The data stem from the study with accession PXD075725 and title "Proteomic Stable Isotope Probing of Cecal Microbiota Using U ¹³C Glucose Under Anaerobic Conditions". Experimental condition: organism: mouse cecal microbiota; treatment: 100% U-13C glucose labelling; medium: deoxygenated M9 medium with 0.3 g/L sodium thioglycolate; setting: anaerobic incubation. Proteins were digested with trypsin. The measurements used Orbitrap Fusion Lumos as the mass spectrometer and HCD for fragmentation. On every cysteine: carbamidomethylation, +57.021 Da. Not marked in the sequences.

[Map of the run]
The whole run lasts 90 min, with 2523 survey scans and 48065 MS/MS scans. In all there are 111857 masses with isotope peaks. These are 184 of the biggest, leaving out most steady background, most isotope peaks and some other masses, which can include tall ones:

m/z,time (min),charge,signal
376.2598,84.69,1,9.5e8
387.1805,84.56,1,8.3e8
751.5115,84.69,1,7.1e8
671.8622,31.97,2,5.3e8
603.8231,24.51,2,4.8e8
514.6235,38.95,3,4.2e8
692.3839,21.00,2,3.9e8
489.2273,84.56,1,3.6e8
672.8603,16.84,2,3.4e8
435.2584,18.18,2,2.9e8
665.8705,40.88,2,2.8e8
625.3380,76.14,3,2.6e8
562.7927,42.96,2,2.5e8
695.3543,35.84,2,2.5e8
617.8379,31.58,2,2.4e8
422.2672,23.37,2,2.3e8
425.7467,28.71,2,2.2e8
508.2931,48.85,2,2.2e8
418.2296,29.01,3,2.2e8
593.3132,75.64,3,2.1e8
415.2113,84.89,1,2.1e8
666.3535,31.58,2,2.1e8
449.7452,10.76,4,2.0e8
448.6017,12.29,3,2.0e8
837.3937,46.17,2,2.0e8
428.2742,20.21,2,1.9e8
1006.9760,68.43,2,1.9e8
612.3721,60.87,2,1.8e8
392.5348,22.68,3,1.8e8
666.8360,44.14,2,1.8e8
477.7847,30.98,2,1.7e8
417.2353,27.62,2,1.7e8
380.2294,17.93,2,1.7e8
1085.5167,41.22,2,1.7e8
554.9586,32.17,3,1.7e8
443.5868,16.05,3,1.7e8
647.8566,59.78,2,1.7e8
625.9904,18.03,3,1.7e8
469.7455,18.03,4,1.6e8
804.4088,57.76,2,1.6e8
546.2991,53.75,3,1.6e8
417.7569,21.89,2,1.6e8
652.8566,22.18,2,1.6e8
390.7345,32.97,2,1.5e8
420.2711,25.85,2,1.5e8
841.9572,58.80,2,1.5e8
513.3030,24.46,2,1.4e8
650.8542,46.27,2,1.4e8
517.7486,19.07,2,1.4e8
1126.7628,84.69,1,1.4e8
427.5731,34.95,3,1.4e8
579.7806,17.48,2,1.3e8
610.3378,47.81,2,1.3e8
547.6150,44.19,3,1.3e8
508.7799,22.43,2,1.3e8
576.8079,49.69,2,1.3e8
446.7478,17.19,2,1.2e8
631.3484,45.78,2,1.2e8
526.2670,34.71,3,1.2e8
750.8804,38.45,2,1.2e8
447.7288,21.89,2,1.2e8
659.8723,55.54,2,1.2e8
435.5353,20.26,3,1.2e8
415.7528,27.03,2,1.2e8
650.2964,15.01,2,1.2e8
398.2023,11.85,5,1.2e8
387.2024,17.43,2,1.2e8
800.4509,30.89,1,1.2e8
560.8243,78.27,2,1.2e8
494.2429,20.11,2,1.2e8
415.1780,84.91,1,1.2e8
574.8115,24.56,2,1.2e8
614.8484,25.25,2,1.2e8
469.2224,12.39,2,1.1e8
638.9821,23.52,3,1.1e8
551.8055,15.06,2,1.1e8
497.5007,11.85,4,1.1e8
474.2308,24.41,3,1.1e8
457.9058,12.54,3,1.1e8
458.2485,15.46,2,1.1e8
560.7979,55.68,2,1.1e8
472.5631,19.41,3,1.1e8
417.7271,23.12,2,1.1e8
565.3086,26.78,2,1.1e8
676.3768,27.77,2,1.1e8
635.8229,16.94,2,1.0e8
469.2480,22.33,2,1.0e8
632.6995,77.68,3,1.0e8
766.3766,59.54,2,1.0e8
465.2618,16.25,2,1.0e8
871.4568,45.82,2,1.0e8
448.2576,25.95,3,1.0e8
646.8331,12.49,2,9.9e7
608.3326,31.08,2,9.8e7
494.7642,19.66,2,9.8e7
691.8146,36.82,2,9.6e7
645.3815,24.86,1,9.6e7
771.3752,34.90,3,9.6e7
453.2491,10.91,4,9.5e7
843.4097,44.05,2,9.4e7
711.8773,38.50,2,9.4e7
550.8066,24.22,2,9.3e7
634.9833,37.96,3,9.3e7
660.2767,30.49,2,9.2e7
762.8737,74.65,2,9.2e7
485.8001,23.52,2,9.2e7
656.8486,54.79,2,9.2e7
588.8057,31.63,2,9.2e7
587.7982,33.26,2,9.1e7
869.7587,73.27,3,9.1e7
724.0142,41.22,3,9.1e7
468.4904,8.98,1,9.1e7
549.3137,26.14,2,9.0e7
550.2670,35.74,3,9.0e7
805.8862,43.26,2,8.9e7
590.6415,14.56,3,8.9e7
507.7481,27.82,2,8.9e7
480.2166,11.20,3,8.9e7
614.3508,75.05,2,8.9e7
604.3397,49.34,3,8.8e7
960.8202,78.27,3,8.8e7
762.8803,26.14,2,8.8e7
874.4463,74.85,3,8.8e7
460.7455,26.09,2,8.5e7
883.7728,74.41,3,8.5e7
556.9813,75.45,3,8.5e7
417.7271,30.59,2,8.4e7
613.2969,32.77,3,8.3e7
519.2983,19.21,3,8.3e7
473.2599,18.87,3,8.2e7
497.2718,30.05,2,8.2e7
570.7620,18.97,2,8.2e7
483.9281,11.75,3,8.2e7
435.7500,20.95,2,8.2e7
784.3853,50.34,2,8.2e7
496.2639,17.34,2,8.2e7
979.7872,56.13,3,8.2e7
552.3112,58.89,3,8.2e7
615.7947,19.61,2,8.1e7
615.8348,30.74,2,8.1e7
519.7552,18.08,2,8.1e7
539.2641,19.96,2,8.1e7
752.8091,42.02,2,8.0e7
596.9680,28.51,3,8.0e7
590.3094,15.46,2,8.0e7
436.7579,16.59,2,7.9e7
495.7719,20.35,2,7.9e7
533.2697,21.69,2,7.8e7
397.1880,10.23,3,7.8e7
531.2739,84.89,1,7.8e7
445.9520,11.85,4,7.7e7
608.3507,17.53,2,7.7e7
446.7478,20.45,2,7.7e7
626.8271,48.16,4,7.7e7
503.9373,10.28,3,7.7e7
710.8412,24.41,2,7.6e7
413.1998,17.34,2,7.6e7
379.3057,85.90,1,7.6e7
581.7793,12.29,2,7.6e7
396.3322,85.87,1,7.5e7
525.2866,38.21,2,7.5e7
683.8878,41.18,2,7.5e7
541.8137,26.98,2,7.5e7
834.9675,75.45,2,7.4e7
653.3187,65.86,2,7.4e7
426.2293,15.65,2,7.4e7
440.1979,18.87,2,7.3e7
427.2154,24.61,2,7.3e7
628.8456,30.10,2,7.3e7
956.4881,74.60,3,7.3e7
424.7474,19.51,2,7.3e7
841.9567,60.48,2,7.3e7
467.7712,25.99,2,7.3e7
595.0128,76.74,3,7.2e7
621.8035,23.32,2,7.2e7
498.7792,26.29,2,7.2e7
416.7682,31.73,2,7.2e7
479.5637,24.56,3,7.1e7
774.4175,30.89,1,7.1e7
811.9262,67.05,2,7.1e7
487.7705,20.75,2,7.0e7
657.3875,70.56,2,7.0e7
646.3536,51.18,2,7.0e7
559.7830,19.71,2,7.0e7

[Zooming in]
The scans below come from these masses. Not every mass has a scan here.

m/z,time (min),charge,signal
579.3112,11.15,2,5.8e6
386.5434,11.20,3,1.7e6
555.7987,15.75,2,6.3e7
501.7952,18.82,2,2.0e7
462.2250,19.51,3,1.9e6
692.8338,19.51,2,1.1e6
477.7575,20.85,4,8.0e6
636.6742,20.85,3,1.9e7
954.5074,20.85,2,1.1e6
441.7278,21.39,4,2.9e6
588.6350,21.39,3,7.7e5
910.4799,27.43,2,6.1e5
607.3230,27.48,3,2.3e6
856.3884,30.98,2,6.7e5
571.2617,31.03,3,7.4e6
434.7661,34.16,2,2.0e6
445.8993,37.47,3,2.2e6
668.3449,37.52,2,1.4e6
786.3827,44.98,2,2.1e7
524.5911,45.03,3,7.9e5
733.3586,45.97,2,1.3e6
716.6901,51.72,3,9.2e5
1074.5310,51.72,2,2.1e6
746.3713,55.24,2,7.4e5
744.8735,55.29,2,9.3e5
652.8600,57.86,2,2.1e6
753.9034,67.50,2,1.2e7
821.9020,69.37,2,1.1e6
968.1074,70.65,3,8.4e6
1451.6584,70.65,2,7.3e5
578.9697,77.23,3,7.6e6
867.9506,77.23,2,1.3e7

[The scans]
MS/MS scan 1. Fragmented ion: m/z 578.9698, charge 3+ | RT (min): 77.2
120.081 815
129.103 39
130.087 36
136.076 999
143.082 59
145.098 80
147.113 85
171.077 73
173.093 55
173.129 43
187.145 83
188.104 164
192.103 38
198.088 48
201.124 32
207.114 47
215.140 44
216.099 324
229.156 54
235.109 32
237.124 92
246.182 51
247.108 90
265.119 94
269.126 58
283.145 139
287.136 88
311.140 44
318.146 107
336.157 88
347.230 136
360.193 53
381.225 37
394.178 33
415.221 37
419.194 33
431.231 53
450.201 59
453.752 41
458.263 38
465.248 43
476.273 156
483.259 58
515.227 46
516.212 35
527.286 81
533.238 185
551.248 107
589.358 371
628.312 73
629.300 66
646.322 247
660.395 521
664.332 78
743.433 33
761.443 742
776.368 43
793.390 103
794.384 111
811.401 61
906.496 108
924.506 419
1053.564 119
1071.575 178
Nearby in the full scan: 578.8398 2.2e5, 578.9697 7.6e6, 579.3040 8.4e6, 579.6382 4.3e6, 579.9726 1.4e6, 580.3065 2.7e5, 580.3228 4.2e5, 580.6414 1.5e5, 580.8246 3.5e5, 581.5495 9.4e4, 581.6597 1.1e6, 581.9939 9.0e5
Proposed sequence: NTAYTIFYTALETVK - very high, 99%
Peak annotations: 136.076 is imm(Y) | 120.081 is imm(F) | 761.443 is y(7) | 660.395 is y(6) | 924.506 is y(8) | 589.358 is y(5) | 216.099 is b(2) | 646.322 is b(6)-H2O | 533.238 is b(5)-H2O | 1071.575 is y(9) | 188.104 is a(2) | 476.273 is y(4) | 283.145 is internal FY-CO | 347.230 is y(3) | 1053.564 is y(9)-H2O | 906.496 is y(8)-H2O | 551.248 is b(5) | 318.146 is internal TAY-H2O | 793.390 is b(7)-H2O | 265.119 is internal YT | 237.124 is internal YT-CO | 247.108 is internal YT-H2O | 336.157 is internal TAY | 287.136 is b(3) | 147.113 is y(1) | 187.145 is internal TI-CO | 527.286 is y(9)-H2O^2 | 145.098 is internal TA-CO | 664.332 is b(6) | 811.401 is b(7) | 450.201 is b(4) | 269.126 is b(3)-H2O | 173.093 is internal TA | 229.156 is y(2)-NH3 | 246.182 is y(2) | 198.088 is b(2)-H2O | 207.114 is internal AY-CO | 215.140 is internal TI | 311.140 is internal FY | 173.129 is internal TV-CO | 453.752 is y(8)-H2O^2 | 129.103 is y(1)-H2O | 458.263 is y(4)-H2O | 381.225 is y(7)^2 | 415.221 is internal TALE | 130.087 is y(1)-NH3 | 743.433 is y(7)-H2O | 201.124 is internal TV | 235.109 is internal AY

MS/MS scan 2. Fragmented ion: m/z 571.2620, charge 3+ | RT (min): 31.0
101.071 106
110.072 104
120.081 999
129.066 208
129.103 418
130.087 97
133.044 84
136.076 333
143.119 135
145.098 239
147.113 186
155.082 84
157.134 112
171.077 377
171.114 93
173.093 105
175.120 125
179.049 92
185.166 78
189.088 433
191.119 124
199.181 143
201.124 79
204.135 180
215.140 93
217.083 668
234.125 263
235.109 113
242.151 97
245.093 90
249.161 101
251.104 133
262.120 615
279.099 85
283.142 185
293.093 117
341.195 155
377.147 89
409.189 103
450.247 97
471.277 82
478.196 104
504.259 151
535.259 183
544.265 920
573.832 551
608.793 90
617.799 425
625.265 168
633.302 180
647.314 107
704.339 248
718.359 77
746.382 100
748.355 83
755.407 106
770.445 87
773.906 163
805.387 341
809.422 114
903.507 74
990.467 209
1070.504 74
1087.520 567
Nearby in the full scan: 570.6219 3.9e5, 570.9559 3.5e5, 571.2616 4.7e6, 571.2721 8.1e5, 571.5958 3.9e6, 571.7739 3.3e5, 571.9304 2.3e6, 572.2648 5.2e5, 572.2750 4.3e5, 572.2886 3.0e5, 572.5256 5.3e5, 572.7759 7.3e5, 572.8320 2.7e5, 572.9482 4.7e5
Proposed sequence: TDFNFPGQTAEYHGK - very high, 99%
Peak annotations: 120.081 is imm(F) | 544.265 is y(10)^2 | 217.083 is b(2) | 262.120 is internal FN | 1087.520 is y(10) | 189.088 is a(2) | 617.799 is y(11)^2 | 129.103 is y(1)-H2O | 805.387 is y(7) | 136.076 is imm(Y) | 234.125 is internal FN-CO | 704.339 is y(6) | 145.098 is internal TA-CO | 990.467 is y(9) | 147.113 is y(1) | 283.142 is internal PGQ | 535.259 is y(10)-H2O^2 | 204.135 is y(2) | 633.302 is y(5) | 625.265 is b(5) | 341.195 is y(3) | 504.259 is y(4) | 101.071 is imm(Q) | 173.093 is internal TA | 110.072 is imm(H) | 478.196 is b(4) | 409.189 is internal FNF | 130.087 is y(1)-NH3 | 608.793 is y(11)-H2O^2 | 377.147 is internal DFN | 155.082 is internal PG | 748.355 is y(13)^2 | 1070.504 is y(10)-NH3

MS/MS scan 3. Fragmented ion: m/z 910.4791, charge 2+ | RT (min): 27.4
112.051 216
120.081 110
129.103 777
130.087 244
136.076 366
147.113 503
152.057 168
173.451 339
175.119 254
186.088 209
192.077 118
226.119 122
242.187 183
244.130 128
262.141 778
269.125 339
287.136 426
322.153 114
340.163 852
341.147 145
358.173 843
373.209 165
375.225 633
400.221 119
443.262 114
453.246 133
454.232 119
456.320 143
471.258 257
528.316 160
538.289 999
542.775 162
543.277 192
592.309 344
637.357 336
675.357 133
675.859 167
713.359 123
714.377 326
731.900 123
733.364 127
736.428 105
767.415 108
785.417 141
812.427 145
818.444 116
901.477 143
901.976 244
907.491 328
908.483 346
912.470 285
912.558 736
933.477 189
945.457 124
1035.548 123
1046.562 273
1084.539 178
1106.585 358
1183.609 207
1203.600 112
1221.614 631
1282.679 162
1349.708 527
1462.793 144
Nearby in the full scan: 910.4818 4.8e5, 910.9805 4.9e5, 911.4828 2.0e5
Proposed sequence: ANTAIKDAQGNVVYLDK - very high, 99%
Peak annotations: 538.289 is y(4) | 340.163 is b(4)-H2O | 358.173 is b(4) | 262.141 is y(2) | 129.103 is y(1)-H2O | 375.225 is y(3) | 1221.614 is y(11) | 1349.708 is y(12) | 147.113 is y(1) | 287.136 is b(3) | 136.076 is imm(Y) | 1106.585 is y(10) | 592.309 is b(12)^2 | 269.125 is b(3)-H2O | 637.357 is y(5) | 907.491 is y(8) | 714.377 is b(7) | 471.258 is b(5) | 130.087 is y(1)-NH3 | 901.976 is precursor-NH3^2 | 186.088 is b(2) | 1183.609 is b(12) | 543.277 is b(11)^2 isotope | 242.187 is internal IK | 1084.539 is b(11) | 675.859 is y(12)^2 isotope | 1282.679 is b(13) | 542.775 is b(11)^2 | 341.147 is b(4)-NH3 | 1462.793 is y(13) | 901.477 is precursor-H2O^2 | 785.417 is b(8) | 453.246 is b(5)-H2O | 675.357 is y(12)^2 | 244.130 is y(2)-H2O | 1035.548 is y(9) | 731.900 is y(13)^2 | 454.232 is b(5)-NH3 | 400.221 is internal NTAI | 443.262 is a(5) | 1203.600 is y(11)-H2O | 767.415 is y(14)^2 | 736.428 is y(6)

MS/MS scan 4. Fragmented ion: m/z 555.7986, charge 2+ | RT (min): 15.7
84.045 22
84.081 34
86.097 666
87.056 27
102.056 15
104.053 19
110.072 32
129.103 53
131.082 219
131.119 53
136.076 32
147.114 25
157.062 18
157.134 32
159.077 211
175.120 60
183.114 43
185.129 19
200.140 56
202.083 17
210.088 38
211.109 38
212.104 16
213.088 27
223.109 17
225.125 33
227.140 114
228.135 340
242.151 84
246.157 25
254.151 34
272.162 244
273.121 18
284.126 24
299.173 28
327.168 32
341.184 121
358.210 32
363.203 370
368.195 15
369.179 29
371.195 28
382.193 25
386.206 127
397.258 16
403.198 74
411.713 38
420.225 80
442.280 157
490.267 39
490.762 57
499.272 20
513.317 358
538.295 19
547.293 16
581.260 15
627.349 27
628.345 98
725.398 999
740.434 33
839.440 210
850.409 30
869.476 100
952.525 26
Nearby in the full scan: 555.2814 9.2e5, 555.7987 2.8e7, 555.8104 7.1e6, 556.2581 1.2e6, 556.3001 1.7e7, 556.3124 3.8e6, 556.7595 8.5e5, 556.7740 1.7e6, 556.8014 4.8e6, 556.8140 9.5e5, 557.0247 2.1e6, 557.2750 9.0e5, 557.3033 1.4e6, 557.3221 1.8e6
Proposed sequence: SALNPDAPVAR - very high, 99%
Peak annotations: 725.398 is y(7) | 86.097 is imm(L/I) | 363.203 is y(7)^2 | 513.317 is y(5) | 228.135 is internal LN | 272.162 is b(3) | 131.082 is a(2) | 159.077 is b(2) | 839.440 is y(8) | 442.280 is y(4) | 386.206 is b(4) | 628.345 is y(6) | 420.225 is y(8)^2 | 175.120 is y(1) | 200.140 is internal LN-CO | 411.713 is y(8)-NH3^2 | 254.151 is b(3)-H2O | 358.210 is a(4) | 157.134 is internal AL-CO | 369.179 is b(4)-NH3 | 299.173 is internal ALN | 87.056 is imm(N) | 213.088 is internal PD | 952.525 is y(9) | 246.157 is y(2) | 284.126 is internal PDA | 185.129 is internal AL | 212.104 is internal NP | 547.293 is precursor-NH3^2 | 581.260 is b(6)-NH3 | 368.195 is b(4)-H2O

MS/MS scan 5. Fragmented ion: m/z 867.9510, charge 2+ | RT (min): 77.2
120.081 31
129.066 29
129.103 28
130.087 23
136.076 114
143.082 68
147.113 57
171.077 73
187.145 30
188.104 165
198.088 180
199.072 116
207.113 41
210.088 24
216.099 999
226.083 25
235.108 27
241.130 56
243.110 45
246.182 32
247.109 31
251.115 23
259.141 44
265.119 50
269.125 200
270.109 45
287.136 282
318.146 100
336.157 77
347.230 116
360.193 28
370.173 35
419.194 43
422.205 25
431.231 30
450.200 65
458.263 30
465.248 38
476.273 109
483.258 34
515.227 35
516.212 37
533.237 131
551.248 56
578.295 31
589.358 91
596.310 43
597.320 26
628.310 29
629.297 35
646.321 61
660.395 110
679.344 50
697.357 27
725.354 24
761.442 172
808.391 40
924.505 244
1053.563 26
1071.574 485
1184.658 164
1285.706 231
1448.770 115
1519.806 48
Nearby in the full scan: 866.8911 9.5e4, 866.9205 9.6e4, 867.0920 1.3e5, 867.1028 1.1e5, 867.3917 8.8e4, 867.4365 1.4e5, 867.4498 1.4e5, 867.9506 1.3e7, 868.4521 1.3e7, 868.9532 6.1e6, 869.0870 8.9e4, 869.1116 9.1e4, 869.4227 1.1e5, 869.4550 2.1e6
Same neutral mass as scan 1, at another charge and at about the same time. Shared peaks include scan 1's y(2), y(3), y(4), y(5), y(6), y(7), y(8) and y(9).
Proposed sequence: NTAYTIFYTALETVK - very high, 99%
Peak annotations: 216.099 is b(2) | 1071.574 is y(9) | 287.136 is b(3) | 924.505 is y(8) | 1285.706 is y(11) | 269.125 is b(3)-H2O | 198.088 is b(2)-H2O | 761.442 is y(7) | 188.104 is a(2) | 1184.658 is y(10) | 533.237 is b(5)-H2O | 199.072 is b(2)-NH3 | 347.230 is y(3) | 1448.770 is y(12) | 136.076 is imm(Y) | 660.395 is y(6) | 476.273 is y(4) | 318.146 is internal TAY-H2O | 589.358 is y(5) | 336.157 is internal TAY | 450.200 is b(4) | 646.321 is b(6)-H2O | 147.113 is y(1) | 551.248 is b(5) | 265.119 is internal YT | 1519.806 is y(13) | 270.109 is b(3)-NH3 | 259.141 is a(3) | 207.113 is internal AY-CO | 246.182 is y(2) | 120.081 is imm(F) | 247.109 is internal YT-H2O | 458.263 is y(4)-H2O | 129.103 is y(1)-H2O | 235.108 is internal AY | 1053.563 is y(9)-H2O | 422.205 is a(4) | 130.087 is y(1)-NH3

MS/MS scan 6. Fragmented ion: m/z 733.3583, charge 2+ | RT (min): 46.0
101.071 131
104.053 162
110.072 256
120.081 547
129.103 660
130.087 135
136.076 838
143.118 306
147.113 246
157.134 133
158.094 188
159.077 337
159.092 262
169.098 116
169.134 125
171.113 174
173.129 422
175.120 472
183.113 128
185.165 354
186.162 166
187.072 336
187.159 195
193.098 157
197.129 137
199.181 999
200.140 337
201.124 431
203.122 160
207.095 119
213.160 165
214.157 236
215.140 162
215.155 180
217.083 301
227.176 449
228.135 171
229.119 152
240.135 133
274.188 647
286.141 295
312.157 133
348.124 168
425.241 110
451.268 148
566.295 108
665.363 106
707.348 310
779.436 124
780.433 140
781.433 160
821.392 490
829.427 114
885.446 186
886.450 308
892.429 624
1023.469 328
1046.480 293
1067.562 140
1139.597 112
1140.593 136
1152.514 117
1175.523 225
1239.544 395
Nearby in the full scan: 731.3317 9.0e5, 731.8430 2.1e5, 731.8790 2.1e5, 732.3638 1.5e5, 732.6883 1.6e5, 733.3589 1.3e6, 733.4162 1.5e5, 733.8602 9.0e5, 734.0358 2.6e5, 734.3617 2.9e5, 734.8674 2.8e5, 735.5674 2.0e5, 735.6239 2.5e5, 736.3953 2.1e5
Proposed sequence: LLSEMANGNFDVR - very high, 99%
Peak annotations: 199.181 is a(2) | 274.188 is y(2) | 892.429 is y(8) | 120.081 is imm(F) | 821.392 is y(7) | 175.120 is y(1) | 227.176 is b(2) | 1239.544 is y(11) | 1023.469 is y(9) | 707.348 is y(6) | 158.094 is y(1)-NH3 | 348.124 is internal SEM | 104.053 is imm(M) | 1152.514 is y(10) | 425.241 is b(4)-H2O

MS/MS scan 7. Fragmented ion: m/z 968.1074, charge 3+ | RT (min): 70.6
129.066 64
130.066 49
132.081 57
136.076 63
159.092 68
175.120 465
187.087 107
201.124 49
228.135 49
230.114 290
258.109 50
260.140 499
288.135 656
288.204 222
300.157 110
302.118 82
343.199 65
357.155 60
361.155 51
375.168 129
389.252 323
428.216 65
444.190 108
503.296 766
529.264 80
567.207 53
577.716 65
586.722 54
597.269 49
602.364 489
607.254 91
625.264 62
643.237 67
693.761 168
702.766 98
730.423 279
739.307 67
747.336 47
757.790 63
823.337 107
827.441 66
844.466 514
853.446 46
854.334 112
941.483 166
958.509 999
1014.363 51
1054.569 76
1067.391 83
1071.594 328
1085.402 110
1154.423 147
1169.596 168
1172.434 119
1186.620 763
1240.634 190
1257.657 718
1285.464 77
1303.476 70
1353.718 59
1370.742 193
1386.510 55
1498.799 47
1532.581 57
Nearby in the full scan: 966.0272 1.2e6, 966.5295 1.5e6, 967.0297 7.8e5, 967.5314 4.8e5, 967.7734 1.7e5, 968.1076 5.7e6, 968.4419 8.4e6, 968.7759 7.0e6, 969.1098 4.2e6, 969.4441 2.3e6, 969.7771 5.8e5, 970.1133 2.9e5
Proposed sequence: TWSSYNDCASMTQLADLNNQVNTLR - very high, 99%
Peak annotations: 958.509 is y(8) | 503.296 is y(4) | 1186.620 is y(10) | 1257.657 is y(11) | 288.135 is b(2) | 844.466 is y(7) | 260.140 is a(2) | 602.364 is y(5) | 175.120 is y(1) | 1071.594 is y(9) | 389.252 is y(3) | 230.114 is internal TQ | 730.423 is y(6) | 288.204 is y(2) | 1370.742 is y(12) | 1240.634 is y(11)-NH3 | 1169.596 is y(10)-NH3 | 941.483 is y(8)-NH3 | 1154.423 is b(10)-H2O | 375.168 is b(3) | 1172.434 is b(10) | 854.334 is b(7) | 300.157 is internal LAD | 1085.402 is b(9) | 444.190 is b(4)-H2O | 607.254 is b(5)-H2O | 1067.391 is b(9)-H2O | 1285.464 is b(11)-H2O | 1054.569 is y(9)-NH3 | 1303.476 is b(11) | 159.092 is imm(W) | 739.307 is b(6) | 827.441 is y(7)-NH3 | 343.199 is internal TQL | 428.216 is internal QLAD | 136.076 is imm(Y) | 625.264 is b(5) | 357.155 is b(3)-H2O | 1353.718 is y(12)-NH3 | 1532.581 is b(13) | 1386.510 is b(12)-H2O | 1014.363 is b(8) | 361.155 is internal MTQ | 597.269 is a(5) | 228.135 is internal LN | 1498.799 is y(13)

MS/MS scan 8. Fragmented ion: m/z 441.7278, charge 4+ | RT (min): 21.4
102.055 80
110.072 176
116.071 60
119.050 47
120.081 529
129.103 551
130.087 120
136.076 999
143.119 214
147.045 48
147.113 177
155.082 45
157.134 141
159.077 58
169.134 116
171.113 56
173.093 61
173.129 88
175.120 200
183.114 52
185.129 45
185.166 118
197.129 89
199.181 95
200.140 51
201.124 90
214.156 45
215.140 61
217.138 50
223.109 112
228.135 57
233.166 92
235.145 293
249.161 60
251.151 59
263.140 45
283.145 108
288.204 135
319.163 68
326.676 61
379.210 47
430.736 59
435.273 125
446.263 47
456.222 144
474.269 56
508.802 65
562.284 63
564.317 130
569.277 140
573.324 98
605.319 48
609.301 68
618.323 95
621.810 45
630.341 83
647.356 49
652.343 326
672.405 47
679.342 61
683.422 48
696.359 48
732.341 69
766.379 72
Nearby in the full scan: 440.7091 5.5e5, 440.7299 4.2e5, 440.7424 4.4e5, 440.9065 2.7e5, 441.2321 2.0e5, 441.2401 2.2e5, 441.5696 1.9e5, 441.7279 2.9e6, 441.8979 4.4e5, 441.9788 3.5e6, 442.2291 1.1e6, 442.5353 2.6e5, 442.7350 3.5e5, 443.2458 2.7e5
Proposed sequence: YVQIHPTCIPVHGDK - very high, 99%
Peak annotations: 136.076 is imm(Y) | 129.103 is y(1)-H2O | 652.343 is y(6) | 235.145 is a(2) | 147.113 is y(1) | 110.072 is imm(H) | 456.222 is y(4) | 569.277 is internal PTCIP | 130.087 is y(1)-NH3 | 319.163 is y(3) | 562.284 is y(10)^2 | 326.676 is y(6)^2 | 379.210 is internal QIH | 621.810 is y(11)-H2O^2 | 263.140 is b(2)

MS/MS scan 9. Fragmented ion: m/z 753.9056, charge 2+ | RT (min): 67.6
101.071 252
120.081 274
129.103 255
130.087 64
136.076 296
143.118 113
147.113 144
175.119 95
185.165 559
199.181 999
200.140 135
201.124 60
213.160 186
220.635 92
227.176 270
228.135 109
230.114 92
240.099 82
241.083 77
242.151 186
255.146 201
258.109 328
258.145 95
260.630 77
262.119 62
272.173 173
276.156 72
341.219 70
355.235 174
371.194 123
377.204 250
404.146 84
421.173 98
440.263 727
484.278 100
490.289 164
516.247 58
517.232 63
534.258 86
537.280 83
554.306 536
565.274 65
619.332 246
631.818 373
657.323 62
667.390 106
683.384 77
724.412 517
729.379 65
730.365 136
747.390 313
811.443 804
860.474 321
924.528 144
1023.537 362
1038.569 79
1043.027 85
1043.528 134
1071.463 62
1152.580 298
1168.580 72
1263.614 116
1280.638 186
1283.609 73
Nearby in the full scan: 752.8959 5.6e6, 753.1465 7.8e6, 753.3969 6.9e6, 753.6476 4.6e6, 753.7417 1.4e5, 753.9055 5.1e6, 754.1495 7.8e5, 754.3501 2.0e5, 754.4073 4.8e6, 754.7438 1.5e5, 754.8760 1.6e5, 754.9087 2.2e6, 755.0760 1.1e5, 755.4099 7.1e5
Proposed sequence: LIQEYLQELTEK - very high, 99%
Peak annotations: 199.181 is a(2) | 631.818 is y(10)-H2O^2 | 1023.537 is y(8) | 860.474 is y(7) | 747.390 is y(6) | 1152.580 is y(9) | 136.076 is imm(Y) | 227.176 is b(2) | 129.103 is y(1)-H2O | 101.071 is imm(Q) | 377.204 is y(3) | 619.332 is y(5) | 1280.638 is y(10) | 355.235 is b(3) | 490.289 is y(4) | 147.113 is y(1) | 730.365 is y(6)-NH3 | 371.194 is internal IQE | 1263.614 is y(10)-NH3 | 484.278 is b(4) | 421.173 is internal QEY | 258.145 is y(2)-H2O | 534.258 is internal IQEY | 276.156 is y(2) | 729.379 is y(6)-H2O | 130.087 is y(1)-NH3
Another precursor seems to contribute: VLQGERPMAADDKLLGEFNLSGINPAPR, 4+, precursor 752.90. Ions: 175.119 is y(1) | 213.160 is b(2) | 272.173 is y(2) | 341.219 is b(3) | 440.263 is y(4) | 554.306 is y(5) | 667.390 is y(6) | 683.384 is b(6) | 724.412 is y(7) | 811.443 is y(8) | 924.528 is y(9) | 1038.569 is y(10) | 1168.580 is b(11) | 1283.609 is b(12)

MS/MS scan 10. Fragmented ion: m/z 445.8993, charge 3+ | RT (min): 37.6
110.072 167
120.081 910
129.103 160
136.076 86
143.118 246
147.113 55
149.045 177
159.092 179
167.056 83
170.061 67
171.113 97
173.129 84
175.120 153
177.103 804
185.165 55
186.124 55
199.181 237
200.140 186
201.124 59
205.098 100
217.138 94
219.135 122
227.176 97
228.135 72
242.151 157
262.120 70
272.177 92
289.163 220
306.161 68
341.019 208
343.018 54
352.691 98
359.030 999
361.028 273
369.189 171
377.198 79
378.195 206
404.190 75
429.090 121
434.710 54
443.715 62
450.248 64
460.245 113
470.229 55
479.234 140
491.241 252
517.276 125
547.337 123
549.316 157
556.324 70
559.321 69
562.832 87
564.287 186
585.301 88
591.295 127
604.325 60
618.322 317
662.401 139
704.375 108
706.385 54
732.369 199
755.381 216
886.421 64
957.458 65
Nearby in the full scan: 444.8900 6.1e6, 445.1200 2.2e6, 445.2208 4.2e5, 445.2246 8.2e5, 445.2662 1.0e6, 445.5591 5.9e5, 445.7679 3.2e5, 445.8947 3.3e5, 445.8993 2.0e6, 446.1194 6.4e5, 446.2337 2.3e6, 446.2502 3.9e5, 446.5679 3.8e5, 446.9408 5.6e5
Proposed sequence: IDREAFLNAMR - high, 95%
Peak annotations: 120.081 is imm(F) | 491.241 is y(4) | 732.369 is b(6) | 175.120 is y(1) | 704.375 is a(6) | 585.301 is b(5) | 377.198 is y(3) | 306.161 is y(2) | 604.325 is y(5) | 201.124 is a(2)

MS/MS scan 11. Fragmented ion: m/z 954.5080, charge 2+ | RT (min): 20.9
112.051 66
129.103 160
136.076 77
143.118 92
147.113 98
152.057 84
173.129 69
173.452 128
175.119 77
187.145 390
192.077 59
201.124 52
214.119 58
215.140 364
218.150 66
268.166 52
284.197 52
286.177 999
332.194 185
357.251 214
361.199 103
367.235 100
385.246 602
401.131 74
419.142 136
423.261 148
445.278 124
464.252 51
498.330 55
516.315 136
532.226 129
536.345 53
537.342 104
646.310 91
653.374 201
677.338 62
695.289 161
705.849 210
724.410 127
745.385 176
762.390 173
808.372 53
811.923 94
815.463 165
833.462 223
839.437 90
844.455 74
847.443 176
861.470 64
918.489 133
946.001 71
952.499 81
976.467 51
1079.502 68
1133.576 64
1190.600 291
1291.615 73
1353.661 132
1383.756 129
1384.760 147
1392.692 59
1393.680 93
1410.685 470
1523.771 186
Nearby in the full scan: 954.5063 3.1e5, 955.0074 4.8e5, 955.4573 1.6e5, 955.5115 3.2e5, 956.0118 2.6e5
Proposed sequence: TIAVIGYGSQGHAHALNAK - very high, 99%
Peak annotations: 286.177 is b(3) | 385.246 is b(4) | 1410.685 is y(14) | 187.145 is a(2) | 215.140 is b(2) | 1190.600 is y(12) | 357.251 is a(4) | 705.849 is y(14)^2 | 653.374 is y(6) | 1523.771 is y(15) | 332.194 is y(3) | 847.443 is y(17)^2 | 762.390 is y(15)^2 | 129.103 is y(1)-H2O | 516.315 is y(5) | 918.489 is y(9) | 1353.661 is y(13) | 724.410 is y(7) | 445.278 is y(4) | 537.342 is b(6)-H2O | 367.235 is b(4)-H2O | 147.113 is y(1) | 811.923 is y(16)^2 | 136.076 is imm(Y) | 844.455 is b(9)-H2O | 946.001 is precursor-NH3^2 | 218.150 is y(2) | 861.470 is y(8) | 1133.576 is y(11) | 677.338 is y(13)^2 | 1392.692 is b(14) | 498.330 is b(5) | 268.166 is b(3)-H2O | 284.197 is internal IAV | 201.124 is y(2)-NH3

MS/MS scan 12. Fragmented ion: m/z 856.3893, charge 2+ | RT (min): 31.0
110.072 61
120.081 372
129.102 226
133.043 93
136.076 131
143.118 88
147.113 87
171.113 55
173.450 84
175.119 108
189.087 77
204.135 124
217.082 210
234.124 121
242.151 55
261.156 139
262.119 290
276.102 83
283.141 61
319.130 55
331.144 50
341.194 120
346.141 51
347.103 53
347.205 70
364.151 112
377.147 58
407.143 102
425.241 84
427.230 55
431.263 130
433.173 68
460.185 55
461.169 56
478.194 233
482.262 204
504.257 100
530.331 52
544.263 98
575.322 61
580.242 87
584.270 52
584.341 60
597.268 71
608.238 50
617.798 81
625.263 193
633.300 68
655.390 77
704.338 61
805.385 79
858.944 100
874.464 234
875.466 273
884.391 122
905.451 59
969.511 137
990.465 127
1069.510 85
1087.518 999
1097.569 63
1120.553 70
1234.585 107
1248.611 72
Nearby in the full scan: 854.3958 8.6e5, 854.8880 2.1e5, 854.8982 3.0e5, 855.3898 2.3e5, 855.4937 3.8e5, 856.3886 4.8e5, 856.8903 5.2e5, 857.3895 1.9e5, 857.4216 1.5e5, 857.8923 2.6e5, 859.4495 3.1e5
The same neutral mass as scan 2, in a different charge state and at about the same time. The peaks in common include that scan's y(4), y(5), y(6), y(7), y(9), y(10), y(10)^2 and y(11)^2.
Proposed sequence: TDFNFPGQTAEYHGK - very high, 99%
Peak annotations: 1087.518 is y(10) | 120.081 is imm(F) | 262.119 is internal FN | 478.194 is b(4) | 129.102 is y(1)-H2O | 217.082 is b(2) | 625.263 is b(5) | 136.076 is imm(Y) | 990.465 is y(9) | 204.135 is y(2) | 234.124 is internal FN-CO | 341.194 is y(3) | 364.151 is b(3) | 1234.585 is y(11) | 504.257 is y(4) | 544.263 is y(10)^2 | 147.113 is y(1) | 1069.510 is y(10)-H2O | 617.798 is y(11)^2 | 805.385 is y(7) | 189.087 is a(2) | 597.268 is a(5) | 633.300 is y(5) | 110.072 is imm(H) | 704.338 is y(6) | 283.141 is internal PGQ | 377.147 is internal DFN | 461.169 is b(4)-NH3 | 460.185 is b(4)-H2O | 584.270 is internal PGQTAE | 346.141 is b(3)-H2O | 608.238 is b(5)-NH3

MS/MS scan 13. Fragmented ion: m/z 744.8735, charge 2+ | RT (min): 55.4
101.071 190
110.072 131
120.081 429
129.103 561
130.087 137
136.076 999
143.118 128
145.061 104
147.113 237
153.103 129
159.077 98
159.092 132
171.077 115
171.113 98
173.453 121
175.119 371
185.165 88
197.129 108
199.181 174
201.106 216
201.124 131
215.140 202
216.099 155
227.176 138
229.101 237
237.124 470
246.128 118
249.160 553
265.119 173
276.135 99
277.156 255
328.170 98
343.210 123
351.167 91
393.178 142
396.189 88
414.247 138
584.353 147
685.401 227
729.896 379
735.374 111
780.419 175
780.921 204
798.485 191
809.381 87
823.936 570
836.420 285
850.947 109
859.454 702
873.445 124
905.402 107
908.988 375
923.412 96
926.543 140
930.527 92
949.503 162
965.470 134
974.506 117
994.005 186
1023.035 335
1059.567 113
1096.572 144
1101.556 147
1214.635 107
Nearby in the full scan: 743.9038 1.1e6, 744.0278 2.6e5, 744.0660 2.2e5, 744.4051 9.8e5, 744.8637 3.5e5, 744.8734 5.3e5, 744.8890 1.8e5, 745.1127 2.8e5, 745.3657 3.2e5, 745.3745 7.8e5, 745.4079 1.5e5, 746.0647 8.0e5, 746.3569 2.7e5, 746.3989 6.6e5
Proposed sequence: TYQFITSMQEIK - very high, 99%
Peak annotations: 136.076 is imm(Y) | 129.103 is y(1)-H2O | 237.124 is a(2) | 120.081 is imm(F) | 836.420 is y(7) | 147.113 is y(1) | 101.071 is imm(Q) | 265.119 is b(2) | 949.503 is y(8) | 1096.572 is y(9) | 393.178 is b(3) | 130.087 is y(1)-NH3 | 735.374 is y(6)
Another precursor seems to contribute: ELGNFQLTGIAPAR, 2+, precursor 743.90. Ions: 175.119 is y(1) | 343.210 is y(3) | 414.247 is y(4) | 584.353 is y(6) | 685.401 is y(7) | 798.485 is y(8) | 926.543 is y(9)

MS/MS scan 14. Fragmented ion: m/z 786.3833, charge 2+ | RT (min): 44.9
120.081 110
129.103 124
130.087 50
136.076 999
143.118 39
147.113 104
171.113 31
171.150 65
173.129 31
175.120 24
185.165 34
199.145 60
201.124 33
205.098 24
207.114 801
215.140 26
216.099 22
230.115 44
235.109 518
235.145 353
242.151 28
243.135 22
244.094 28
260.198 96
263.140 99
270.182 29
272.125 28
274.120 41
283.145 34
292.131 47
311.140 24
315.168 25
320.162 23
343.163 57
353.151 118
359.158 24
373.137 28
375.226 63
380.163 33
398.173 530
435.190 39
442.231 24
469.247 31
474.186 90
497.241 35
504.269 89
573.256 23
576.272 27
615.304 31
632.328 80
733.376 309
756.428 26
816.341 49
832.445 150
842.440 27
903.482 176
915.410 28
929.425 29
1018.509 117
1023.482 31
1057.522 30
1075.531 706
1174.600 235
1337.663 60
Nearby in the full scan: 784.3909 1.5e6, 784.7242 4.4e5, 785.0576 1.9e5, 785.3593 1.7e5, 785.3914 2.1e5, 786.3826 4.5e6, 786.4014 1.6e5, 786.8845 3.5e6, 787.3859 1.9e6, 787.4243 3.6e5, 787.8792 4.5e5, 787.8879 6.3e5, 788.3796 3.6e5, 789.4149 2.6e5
Proposed sequence: SFYVGDAVTQEDIK - very high, 99%
Peak annotations: 136.076 is imm(Y) | 207.114 is a(2) | 1075.531 is y(10) | 398.173 is b(3) | 235.109 is b(2) | 235.145 is internal YV-CO | 733.376 is y(6) | 1174.600 is y(11) | 903.482 is y(8) | 832.445 is y(7) | 129.103 is y(1)-H2O | 1018.509 is y(9) | 120.081 is imm(F) | 147.113 is y(1) | 263.140 is internal YV | 260.198 is y(2) | 474.186 is internal TQED | 504.269 is y(4) | 632.328 is y(5) | 375.226 is y(3) | 1337.663 is y(12) | 343.163 is internal VGDA | 130.087 is y(1)-NH3 | 230.115 is internal TQ | 435.190 is internal YVGD | 143.118 is internal AV-CO | 497.241 is b(4) | 283.145 is internal FY-CO | 380.163 is b(3)-H2O | 201.124 is internal VT | 173.129 is internal VT-CO | 469.247 is a(4) | 615.304 is y(5)-NH3 | 171.113 is internal AV | 1057.522 is y(10)-H2O | 244.094 is internal GDA | 272.125 is internal VGD | 373.137 is internal QED | 311.140 is internal FY | 359.158 is internal TQE | 320.162 is internal YVG

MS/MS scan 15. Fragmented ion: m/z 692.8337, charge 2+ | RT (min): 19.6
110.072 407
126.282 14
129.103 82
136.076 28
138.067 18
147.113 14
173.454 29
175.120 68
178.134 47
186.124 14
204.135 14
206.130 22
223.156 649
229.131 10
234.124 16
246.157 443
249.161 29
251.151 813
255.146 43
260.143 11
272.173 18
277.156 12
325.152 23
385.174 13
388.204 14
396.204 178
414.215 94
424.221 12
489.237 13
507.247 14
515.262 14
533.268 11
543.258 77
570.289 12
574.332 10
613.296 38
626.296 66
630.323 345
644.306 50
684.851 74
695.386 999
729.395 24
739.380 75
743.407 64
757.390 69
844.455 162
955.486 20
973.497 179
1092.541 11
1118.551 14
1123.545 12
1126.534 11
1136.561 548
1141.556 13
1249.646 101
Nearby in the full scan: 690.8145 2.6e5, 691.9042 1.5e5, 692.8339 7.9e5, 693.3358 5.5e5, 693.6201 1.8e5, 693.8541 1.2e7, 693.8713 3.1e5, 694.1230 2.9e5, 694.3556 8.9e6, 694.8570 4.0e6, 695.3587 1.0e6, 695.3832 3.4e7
Proposed sequence: MKQLEQMYEGK - high, 90%
Peak annotations: 129.103 is y(1)-H2O | 136.076 is imm(Y) | 147.113 is y(1) | 186.124 is y(2)-H2O | 388.204 is b(3) | 204.135 is y(2) | 260.143 is b(2)

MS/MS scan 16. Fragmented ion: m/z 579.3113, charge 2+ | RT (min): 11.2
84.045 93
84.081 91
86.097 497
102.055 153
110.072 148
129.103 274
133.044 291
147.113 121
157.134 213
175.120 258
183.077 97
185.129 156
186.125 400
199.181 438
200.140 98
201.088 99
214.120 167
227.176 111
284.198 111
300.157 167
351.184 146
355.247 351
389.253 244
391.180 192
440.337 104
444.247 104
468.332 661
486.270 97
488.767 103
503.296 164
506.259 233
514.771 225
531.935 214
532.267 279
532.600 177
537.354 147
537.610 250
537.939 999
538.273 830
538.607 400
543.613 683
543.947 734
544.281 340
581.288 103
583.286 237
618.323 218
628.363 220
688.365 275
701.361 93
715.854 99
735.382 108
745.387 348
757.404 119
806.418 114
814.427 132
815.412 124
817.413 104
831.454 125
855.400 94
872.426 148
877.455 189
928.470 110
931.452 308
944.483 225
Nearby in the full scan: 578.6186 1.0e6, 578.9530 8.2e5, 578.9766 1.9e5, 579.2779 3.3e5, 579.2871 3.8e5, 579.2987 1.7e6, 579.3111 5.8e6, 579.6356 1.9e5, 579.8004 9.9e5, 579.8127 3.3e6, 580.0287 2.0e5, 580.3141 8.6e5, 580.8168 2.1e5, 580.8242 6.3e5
Proposed sequence: IINNQEVAEK - high, 90%
Peak annotations: 86.097 is imm(L/I) | 199.181 is a(2) | 931.452 is y(8) | 129.103 is y(1)-H2O | 102.055 is imm(E) | 147.113 is y(1) | 227.176 is b(2) | 817.413 is y(7) | 84.045 is imm(E-H2O) | 84.081 is imm(K-NH3)

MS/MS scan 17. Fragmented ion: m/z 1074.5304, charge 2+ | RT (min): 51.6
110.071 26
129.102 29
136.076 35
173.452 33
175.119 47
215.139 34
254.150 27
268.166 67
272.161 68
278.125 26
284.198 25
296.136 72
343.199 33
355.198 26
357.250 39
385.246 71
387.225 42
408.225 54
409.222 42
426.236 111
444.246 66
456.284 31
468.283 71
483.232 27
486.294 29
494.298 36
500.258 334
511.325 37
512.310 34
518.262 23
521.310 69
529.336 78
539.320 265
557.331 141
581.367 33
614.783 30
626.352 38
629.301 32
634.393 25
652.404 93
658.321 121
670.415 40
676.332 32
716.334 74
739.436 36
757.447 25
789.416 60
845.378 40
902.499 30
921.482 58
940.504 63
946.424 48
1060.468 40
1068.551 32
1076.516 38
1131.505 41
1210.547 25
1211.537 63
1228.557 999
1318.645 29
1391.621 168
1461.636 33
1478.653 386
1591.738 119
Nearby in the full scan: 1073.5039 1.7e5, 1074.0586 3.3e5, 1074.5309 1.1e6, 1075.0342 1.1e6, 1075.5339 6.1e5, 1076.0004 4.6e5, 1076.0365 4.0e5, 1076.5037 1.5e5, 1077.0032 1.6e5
Proposed sequence: ATLTGLISYPANTESEPNNR - very high, 99%
Peak annotations: 1228.557 is y(11) | 1478.653 is y(13) | 500.258 is y(4) | 539.320 is b(6)-H2O | 1391.621 is y(12) | 557.331 is b(6) | 1591.738 is y(14) | 426.236 is b(5)-H2O | 652.404 is b(7)-H2O | 529.336 is a(6) | 716.334 is y(6) | 385.246 is internal LTGL | 272.161 is internal LTG | 268.166 is b(3)-H2O | 444.246 is b(5) | 1211.537 is y(11)-NH3 | 946.424 is y(8) | 175.119 is y(1) | 387.225 is b(4) | 1131.505 is y(10) | 1060.468 is y(9) | 845.378 is y(7) | 670.415 is b(7) | 739.436 is b(8)-H2O | 136.076 is imm(Y) | 215.139 is internal TL | 1461.636 is y(13)-NH3 | 629.301 is y(5) | 902.499 is b(9)-H2O | 614.783 is y(11)^2 | 254.150 is internal LTG-H2O | 483.232 is y(4)-NH3 | 284.198 is internal GLI | 1210.547 is y(11)-H2O | 757.447 is b(8)

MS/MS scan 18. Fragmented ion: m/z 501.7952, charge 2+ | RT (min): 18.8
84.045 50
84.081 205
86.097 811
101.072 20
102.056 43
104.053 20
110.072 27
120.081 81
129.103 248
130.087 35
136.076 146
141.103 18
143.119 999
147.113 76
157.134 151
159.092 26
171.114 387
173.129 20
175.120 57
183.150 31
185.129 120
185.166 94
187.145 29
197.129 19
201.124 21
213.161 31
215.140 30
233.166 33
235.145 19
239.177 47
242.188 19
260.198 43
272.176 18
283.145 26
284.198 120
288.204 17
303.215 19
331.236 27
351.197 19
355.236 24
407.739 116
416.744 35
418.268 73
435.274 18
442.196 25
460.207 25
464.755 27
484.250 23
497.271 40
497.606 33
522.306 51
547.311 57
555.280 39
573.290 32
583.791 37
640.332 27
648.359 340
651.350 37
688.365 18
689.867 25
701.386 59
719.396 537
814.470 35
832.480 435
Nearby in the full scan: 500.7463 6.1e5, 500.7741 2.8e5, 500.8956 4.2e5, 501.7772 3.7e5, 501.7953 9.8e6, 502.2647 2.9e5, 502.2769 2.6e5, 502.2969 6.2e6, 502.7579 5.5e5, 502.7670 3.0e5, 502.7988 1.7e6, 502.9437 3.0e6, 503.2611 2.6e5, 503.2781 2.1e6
Proposed sequence: AVIATESALK - very high, 99%
Peak annotations: 143.119 is a(2) | 86.097 is imm(L/I) | 719.396 is y(7) | 832.480 is y(8) | 171.114 is b(2) | 648.359 is y(6) | 129.103 is y(1)-H2O | 84.081 is imm(K-NH3) | 157.134 is internal IA-CO | 185.129 is internal IA | 284.198 is b(3) | 407.739 is y(8)-H2O^2 | 185.166 is internal VI-CO | 147.113 is y(1) | 418.268 is y(4) | 701.386 is y(7)-H2O | 547.311 is y(5) | 84.045 is imm(E-H2O) | 102.056 is imm(E) | 260.198 is y(2) | 130.087 is y(1)-NH3 | 416.744 is y(8)^2 | 814.470 is y(8)-H2O | 213.161 is internal VI | 331.236 is y(3) | 355.236 is b(4) | 351.197 is y(7)-H2O^2 | 242.188 is y(2)-H2O

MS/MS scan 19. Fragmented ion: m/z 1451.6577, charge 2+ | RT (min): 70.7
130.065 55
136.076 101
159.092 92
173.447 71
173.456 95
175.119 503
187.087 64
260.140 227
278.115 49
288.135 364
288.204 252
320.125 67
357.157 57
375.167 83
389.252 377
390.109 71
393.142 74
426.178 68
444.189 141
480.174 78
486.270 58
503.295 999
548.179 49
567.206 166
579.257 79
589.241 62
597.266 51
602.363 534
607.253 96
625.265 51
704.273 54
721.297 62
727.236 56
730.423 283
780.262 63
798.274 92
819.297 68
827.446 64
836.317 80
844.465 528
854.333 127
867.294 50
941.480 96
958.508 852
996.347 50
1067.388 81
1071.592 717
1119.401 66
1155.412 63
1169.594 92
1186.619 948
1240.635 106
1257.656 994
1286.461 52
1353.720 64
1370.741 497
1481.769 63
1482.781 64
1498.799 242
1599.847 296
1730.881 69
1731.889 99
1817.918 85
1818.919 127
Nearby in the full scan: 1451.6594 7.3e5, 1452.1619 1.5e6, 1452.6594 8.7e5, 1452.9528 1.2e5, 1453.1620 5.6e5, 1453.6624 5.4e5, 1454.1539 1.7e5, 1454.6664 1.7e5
The same neutral mass as scan 7, at another charge and at about the same time. The peaks in common include that scan's y(6), y(7), y(8), y(9), y(10), y(11), y(12) and y(13).
Proposed sequence: TWSSYNDCASMTQLADLNNQVNTLR - very high, 99%
Peak annotations: 503.295 is y(4) | 1257.656 is y(11) | 1186.619 is y(10) | 958.508 is y(8) | 1071.592 is y(9) | 602.363 is y(5) | 844.465 is y(7) | 175.119 is y(1) | 1370.741 is y(12) | 389.252 is y(3) | 288.135 is b(2) | 1599.847 is y(14) | 730.423 is y(6) | 288.204 is y(2) | 1498.799 is y(13) | 260.140 is a(2) | 444.189 is b(4)-H2O | 854.333 is b(7) | 1818.919 is y(16) isotope | 1240.635 is y(11)-NH3 | 136.076 is imm(Y) | 1731.889 is y(15) isotope | 941.480 is y(8)-NH3 | 607.253 is b(5)-H2O | 159.092 is imm(W) | 1169.594 is y(10)-NH3 | 1817.918 is y(16) | 375.167 is b(3) | 1067.388 is b(9)-H2O | 836.317 is b(7)-H2O | 480.174 is internal SYND | 393.142 is internal YND | 390.109 is internal NDC | 1730.881 is y(15) | 320.125 is internal SMT | 827.446 is y(7)-NH3 | 1353.720 is y(12)-NH3 | 1482.781 is y(13)-NH3 isotope | 1155.412 is b(10)-NH3 | 1481.769 is y(13)-NH3 | 721.297 is b(6)-H2O | 486.270 is y(4)-NH3 | 357.157 is b(3)-H2O | 625.265 is b(5) | 597.266 is a(5) | 996.347 is b(8)-H2O | 278.115 is internal YN

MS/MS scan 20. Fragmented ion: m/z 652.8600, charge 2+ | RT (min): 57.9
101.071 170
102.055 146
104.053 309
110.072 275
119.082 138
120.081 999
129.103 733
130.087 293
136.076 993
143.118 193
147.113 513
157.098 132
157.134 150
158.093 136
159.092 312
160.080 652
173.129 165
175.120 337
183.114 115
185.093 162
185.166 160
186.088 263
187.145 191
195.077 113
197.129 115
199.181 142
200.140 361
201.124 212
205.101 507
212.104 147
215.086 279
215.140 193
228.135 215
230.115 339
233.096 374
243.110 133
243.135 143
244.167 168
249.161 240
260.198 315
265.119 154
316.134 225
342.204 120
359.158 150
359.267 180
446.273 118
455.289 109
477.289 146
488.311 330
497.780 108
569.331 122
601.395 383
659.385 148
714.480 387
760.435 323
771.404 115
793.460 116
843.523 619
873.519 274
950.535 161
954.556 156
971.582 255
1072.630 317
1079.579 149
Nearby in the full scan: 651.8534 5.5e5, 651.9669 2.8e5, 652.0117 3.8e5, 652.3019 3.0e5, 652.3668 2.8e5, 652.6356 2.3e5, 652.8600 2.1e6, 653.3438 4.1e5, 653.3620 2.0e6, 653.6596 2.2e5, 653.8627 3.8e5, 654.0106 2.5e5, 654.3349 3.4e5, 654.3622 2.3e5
Proposed sequence: MTTQEIIEVIK - very high, 99%
Peak annotations: 129.103 is y(1)-H2O | 843.523 is y(7) | 147.113 is y(1) | 205.101 is a(2) | 714.480 is y(6) | 601.395 is y(5) | 233.096 is b(2) | 488.311 is y(4) | 1072.630 is y(9) | 260.198 is y(2) | 104.053 is imm(M) | 130.087 is y(1)-NH3 | 215.086 is b(2)-H2O | 971.582 is y(8) | 316.134 is b(3)-H2O | 359.267 is y(3) | 101.071 is imm(Q) | 954.556 is y(8)-NH3 | 359.158 is internal TQE | 477.289 is y(8)-H2O^2 | 102.055 is imm(E) | 342.204 is internal IEV | 455.289 is internal IIEV
Another precursor seems to contribute: NAGWITAASALAR, 2+, precursor 651.35. Ions: 175.120 is y(1) | 186.088 is b(2) | 243.110 is b(3) | 659.385 is y(7) | 760.435 is y(8) | 873.519 is y(9)

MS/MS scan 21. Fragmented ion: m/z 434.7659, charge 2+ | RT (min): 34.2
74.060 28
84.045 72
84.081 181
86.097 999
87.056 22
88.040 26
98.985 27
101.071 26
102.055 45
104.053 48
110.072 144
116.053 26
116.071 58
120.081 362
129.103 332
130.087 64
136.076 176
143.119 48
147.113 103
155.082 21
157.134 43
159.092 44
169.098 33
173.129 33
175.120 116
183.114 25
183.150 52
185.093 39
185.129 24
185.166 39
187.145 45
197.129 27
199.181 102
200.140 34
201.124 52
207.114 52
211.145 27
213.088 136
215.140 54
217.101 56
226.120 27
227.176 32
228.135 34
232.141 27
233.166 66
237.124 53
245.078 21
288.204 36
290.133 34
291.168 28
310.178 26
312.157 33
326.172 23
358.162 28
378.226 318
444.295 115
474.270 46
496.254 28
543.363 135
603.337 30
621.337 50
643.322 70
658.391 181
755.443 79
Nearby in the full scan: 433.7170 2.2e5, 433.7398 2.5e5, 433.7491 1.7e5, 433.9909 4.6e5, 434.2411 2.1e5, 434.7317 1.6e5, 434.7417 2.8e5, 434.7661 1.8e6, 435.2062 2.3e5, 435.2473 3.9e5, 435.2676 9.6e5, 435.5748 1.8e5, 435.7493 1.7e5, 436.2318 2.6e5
Proposed sequence: LPDVGLVR - moderate, 75%
Peak annotations: 86.097 is imm(L/I) | 378.226 is y(7)^2 | 658.391 is y(6) | 543.363 is y(5) | 175.120 is y(1) | 444.295 is y(4) | 755.443 is y(7) | 183.150 is a(2) | 312.157 is internal PDV | 211.145 is b(2) | 88.040 is imm(D) | 326.172 is b(3)

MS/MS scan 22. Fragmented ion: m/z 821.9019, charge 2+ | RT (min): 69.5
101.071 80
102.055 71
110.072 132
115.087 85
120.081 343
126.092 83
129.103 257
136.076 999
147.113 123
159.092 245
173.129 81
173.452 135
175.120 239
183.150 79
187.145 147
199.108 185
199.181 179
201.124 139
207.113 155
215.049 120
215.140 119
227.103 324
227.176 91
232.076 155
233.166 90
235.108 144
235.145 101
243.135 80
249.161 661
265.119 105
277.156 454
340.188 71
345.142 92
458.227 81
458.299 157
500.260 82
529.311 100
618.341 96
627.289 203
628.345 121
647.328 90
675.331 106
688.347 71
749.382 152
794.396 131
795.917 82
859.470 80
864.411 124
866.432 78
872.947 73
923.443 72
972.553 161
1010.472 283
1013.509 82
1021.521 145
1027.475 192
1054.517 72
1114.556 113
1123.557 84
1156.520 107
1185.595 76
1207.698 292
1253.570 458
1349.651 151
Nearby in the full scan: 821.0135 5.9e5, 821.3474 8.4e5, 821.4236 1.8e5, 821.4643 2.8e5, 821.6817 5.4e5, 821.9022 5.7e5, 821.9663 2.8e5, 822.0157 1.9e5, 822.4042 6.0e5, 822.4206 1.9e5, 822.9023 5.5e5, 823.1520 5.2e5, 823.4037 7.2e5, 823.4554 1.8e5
Proposed sequence: YILPEYDMGAIAMR - very high, 99%
Peak annotations: 136.076 is imm(Y) | 249.161 is a(2) | 1253.570 is y(11) | 277.156 is b(2) | 175.120 is y(1) | 627.289 is y(11)^2 | 1027.475 is y(9) | 749.382 is y(7) | 864.411 is y(8) | 1156.520 is y(10) | 618.341 is y(6) | 102.055 is imm(E) | 340.188 is internal LPE

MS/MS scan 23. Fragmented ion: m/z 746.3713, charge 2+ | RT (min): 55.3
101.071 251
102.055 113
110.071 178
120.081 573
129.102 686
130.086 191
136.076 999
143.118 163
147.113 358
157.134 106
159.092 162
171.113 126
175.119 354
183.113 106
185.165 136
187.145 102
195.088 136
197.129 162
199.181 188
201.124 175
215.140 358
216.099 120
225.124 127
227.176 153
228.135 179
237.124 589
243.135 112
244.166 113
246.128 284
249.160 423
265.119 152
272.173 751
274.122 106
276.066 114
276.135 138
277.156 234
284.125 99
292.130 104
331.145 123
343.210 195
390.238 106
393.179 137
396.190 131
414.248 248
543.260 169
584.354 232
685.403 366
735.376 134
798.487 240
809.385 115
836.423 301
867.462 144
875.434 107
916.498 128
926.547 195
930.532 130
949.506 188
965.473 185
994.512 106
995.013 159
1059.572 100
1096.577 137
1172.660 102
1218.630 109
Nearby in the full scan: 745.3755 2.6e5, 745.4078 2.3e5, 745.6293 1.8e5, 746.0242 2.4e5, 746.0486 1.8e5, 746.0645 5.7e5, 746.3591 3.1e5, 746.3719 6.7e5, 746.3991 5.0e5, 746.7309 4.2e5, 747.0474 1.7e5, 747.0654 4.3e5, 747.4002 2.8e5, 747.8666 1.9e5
Proposed sequence: TYQFITSMQEIK with an M+3 precursor - moderate, 70%; TYQ(+0.98)FITSMQEIK with an M+2 precursor - very low, 5%
The extra dalton could be deamidation or an isotope peak.
Peak annotations (best match): 136.076 is imm(Y) | 129.102 is y(1)-H2O | 237.124 is a(2) | 120.081 is imm(F) | 147.113 is y(1) | 836.423 is y(7) | 101.071 is imm(Q) | 130.086 is y(1)-NH3 | 949.506 is y(8) | 265.119 is b(2) | 393.179 is b(3) | 1096.577 is y(9) | 735.376 is y(6) | 102.055 is imm(E)

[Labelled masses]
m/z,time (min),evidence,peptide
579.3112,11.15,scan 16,IINNQEVAEK
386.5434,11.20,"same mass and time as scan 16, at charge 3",IINNQEVAEK
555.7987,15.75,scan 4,SALNPDAPVAR
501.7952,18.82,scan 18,AVIATESALK
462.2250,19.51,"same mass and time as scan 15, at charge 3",MKQLEQMYEGK
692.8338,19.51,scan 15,MKQLEQMYEGK
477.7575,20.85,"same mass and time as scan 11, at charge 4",TIAVIGYGSQGHAHALNAK
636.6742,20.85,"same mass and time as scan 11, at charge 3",TIAVIGYGSQGHAHALNAK
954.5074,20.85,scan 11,TIAVIGYGSQGHAHALNAK
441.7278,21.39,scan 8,YVQIHPTCIPVHGDK
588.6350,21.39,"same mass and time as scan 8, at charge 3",YVQIHPTCIPVHGDK
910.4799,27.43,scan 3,ANTAIKDAQGNVVYLDK
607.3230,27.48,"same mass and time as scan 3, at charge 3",ANTAIKDAQGNVVYLDK
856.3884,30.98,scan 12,TDFNFPGQTAEYHGK
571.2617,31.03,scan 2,TDFNFPGQTAEYHGK
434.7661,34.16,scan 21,LPDVGLVR (uncertain)
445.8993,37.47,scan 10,IDREAFLNAMR
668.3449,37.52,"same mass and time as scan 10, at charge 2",IDREAFLNAMR
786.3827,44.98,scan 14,SFYVGDAVTQEDIK
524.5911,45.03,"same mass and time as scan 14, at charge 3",SFYVGDAVTQEDIK
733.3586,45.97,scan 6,LLSEMANGNFDVR
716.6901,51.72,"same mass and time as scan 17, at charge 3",ATLTGLISYPANTESEPNNR
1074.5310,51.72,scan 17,ATLTGLISYPANTESEPNNR
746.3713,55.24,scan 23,TYQFITSMQEIK with an M+3 precursor (uncertain)
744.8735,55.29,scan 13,TYQFITSMQEIK
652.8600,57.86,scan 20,MTTQEIIEVIK
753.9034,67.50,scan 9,LIQEYLQELTEK
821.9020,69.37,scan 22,YILPEYDMGAIAMR
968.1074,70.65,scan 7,TWSSYNDCASMTQLADLNNQVNTLR
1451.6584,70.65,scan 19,TWSSYNDCASMTQLADLNNQVNTLR
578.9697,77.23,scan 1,NTAYTIFYTALETVK
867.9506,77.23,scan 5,NTAYTIFYTALETVK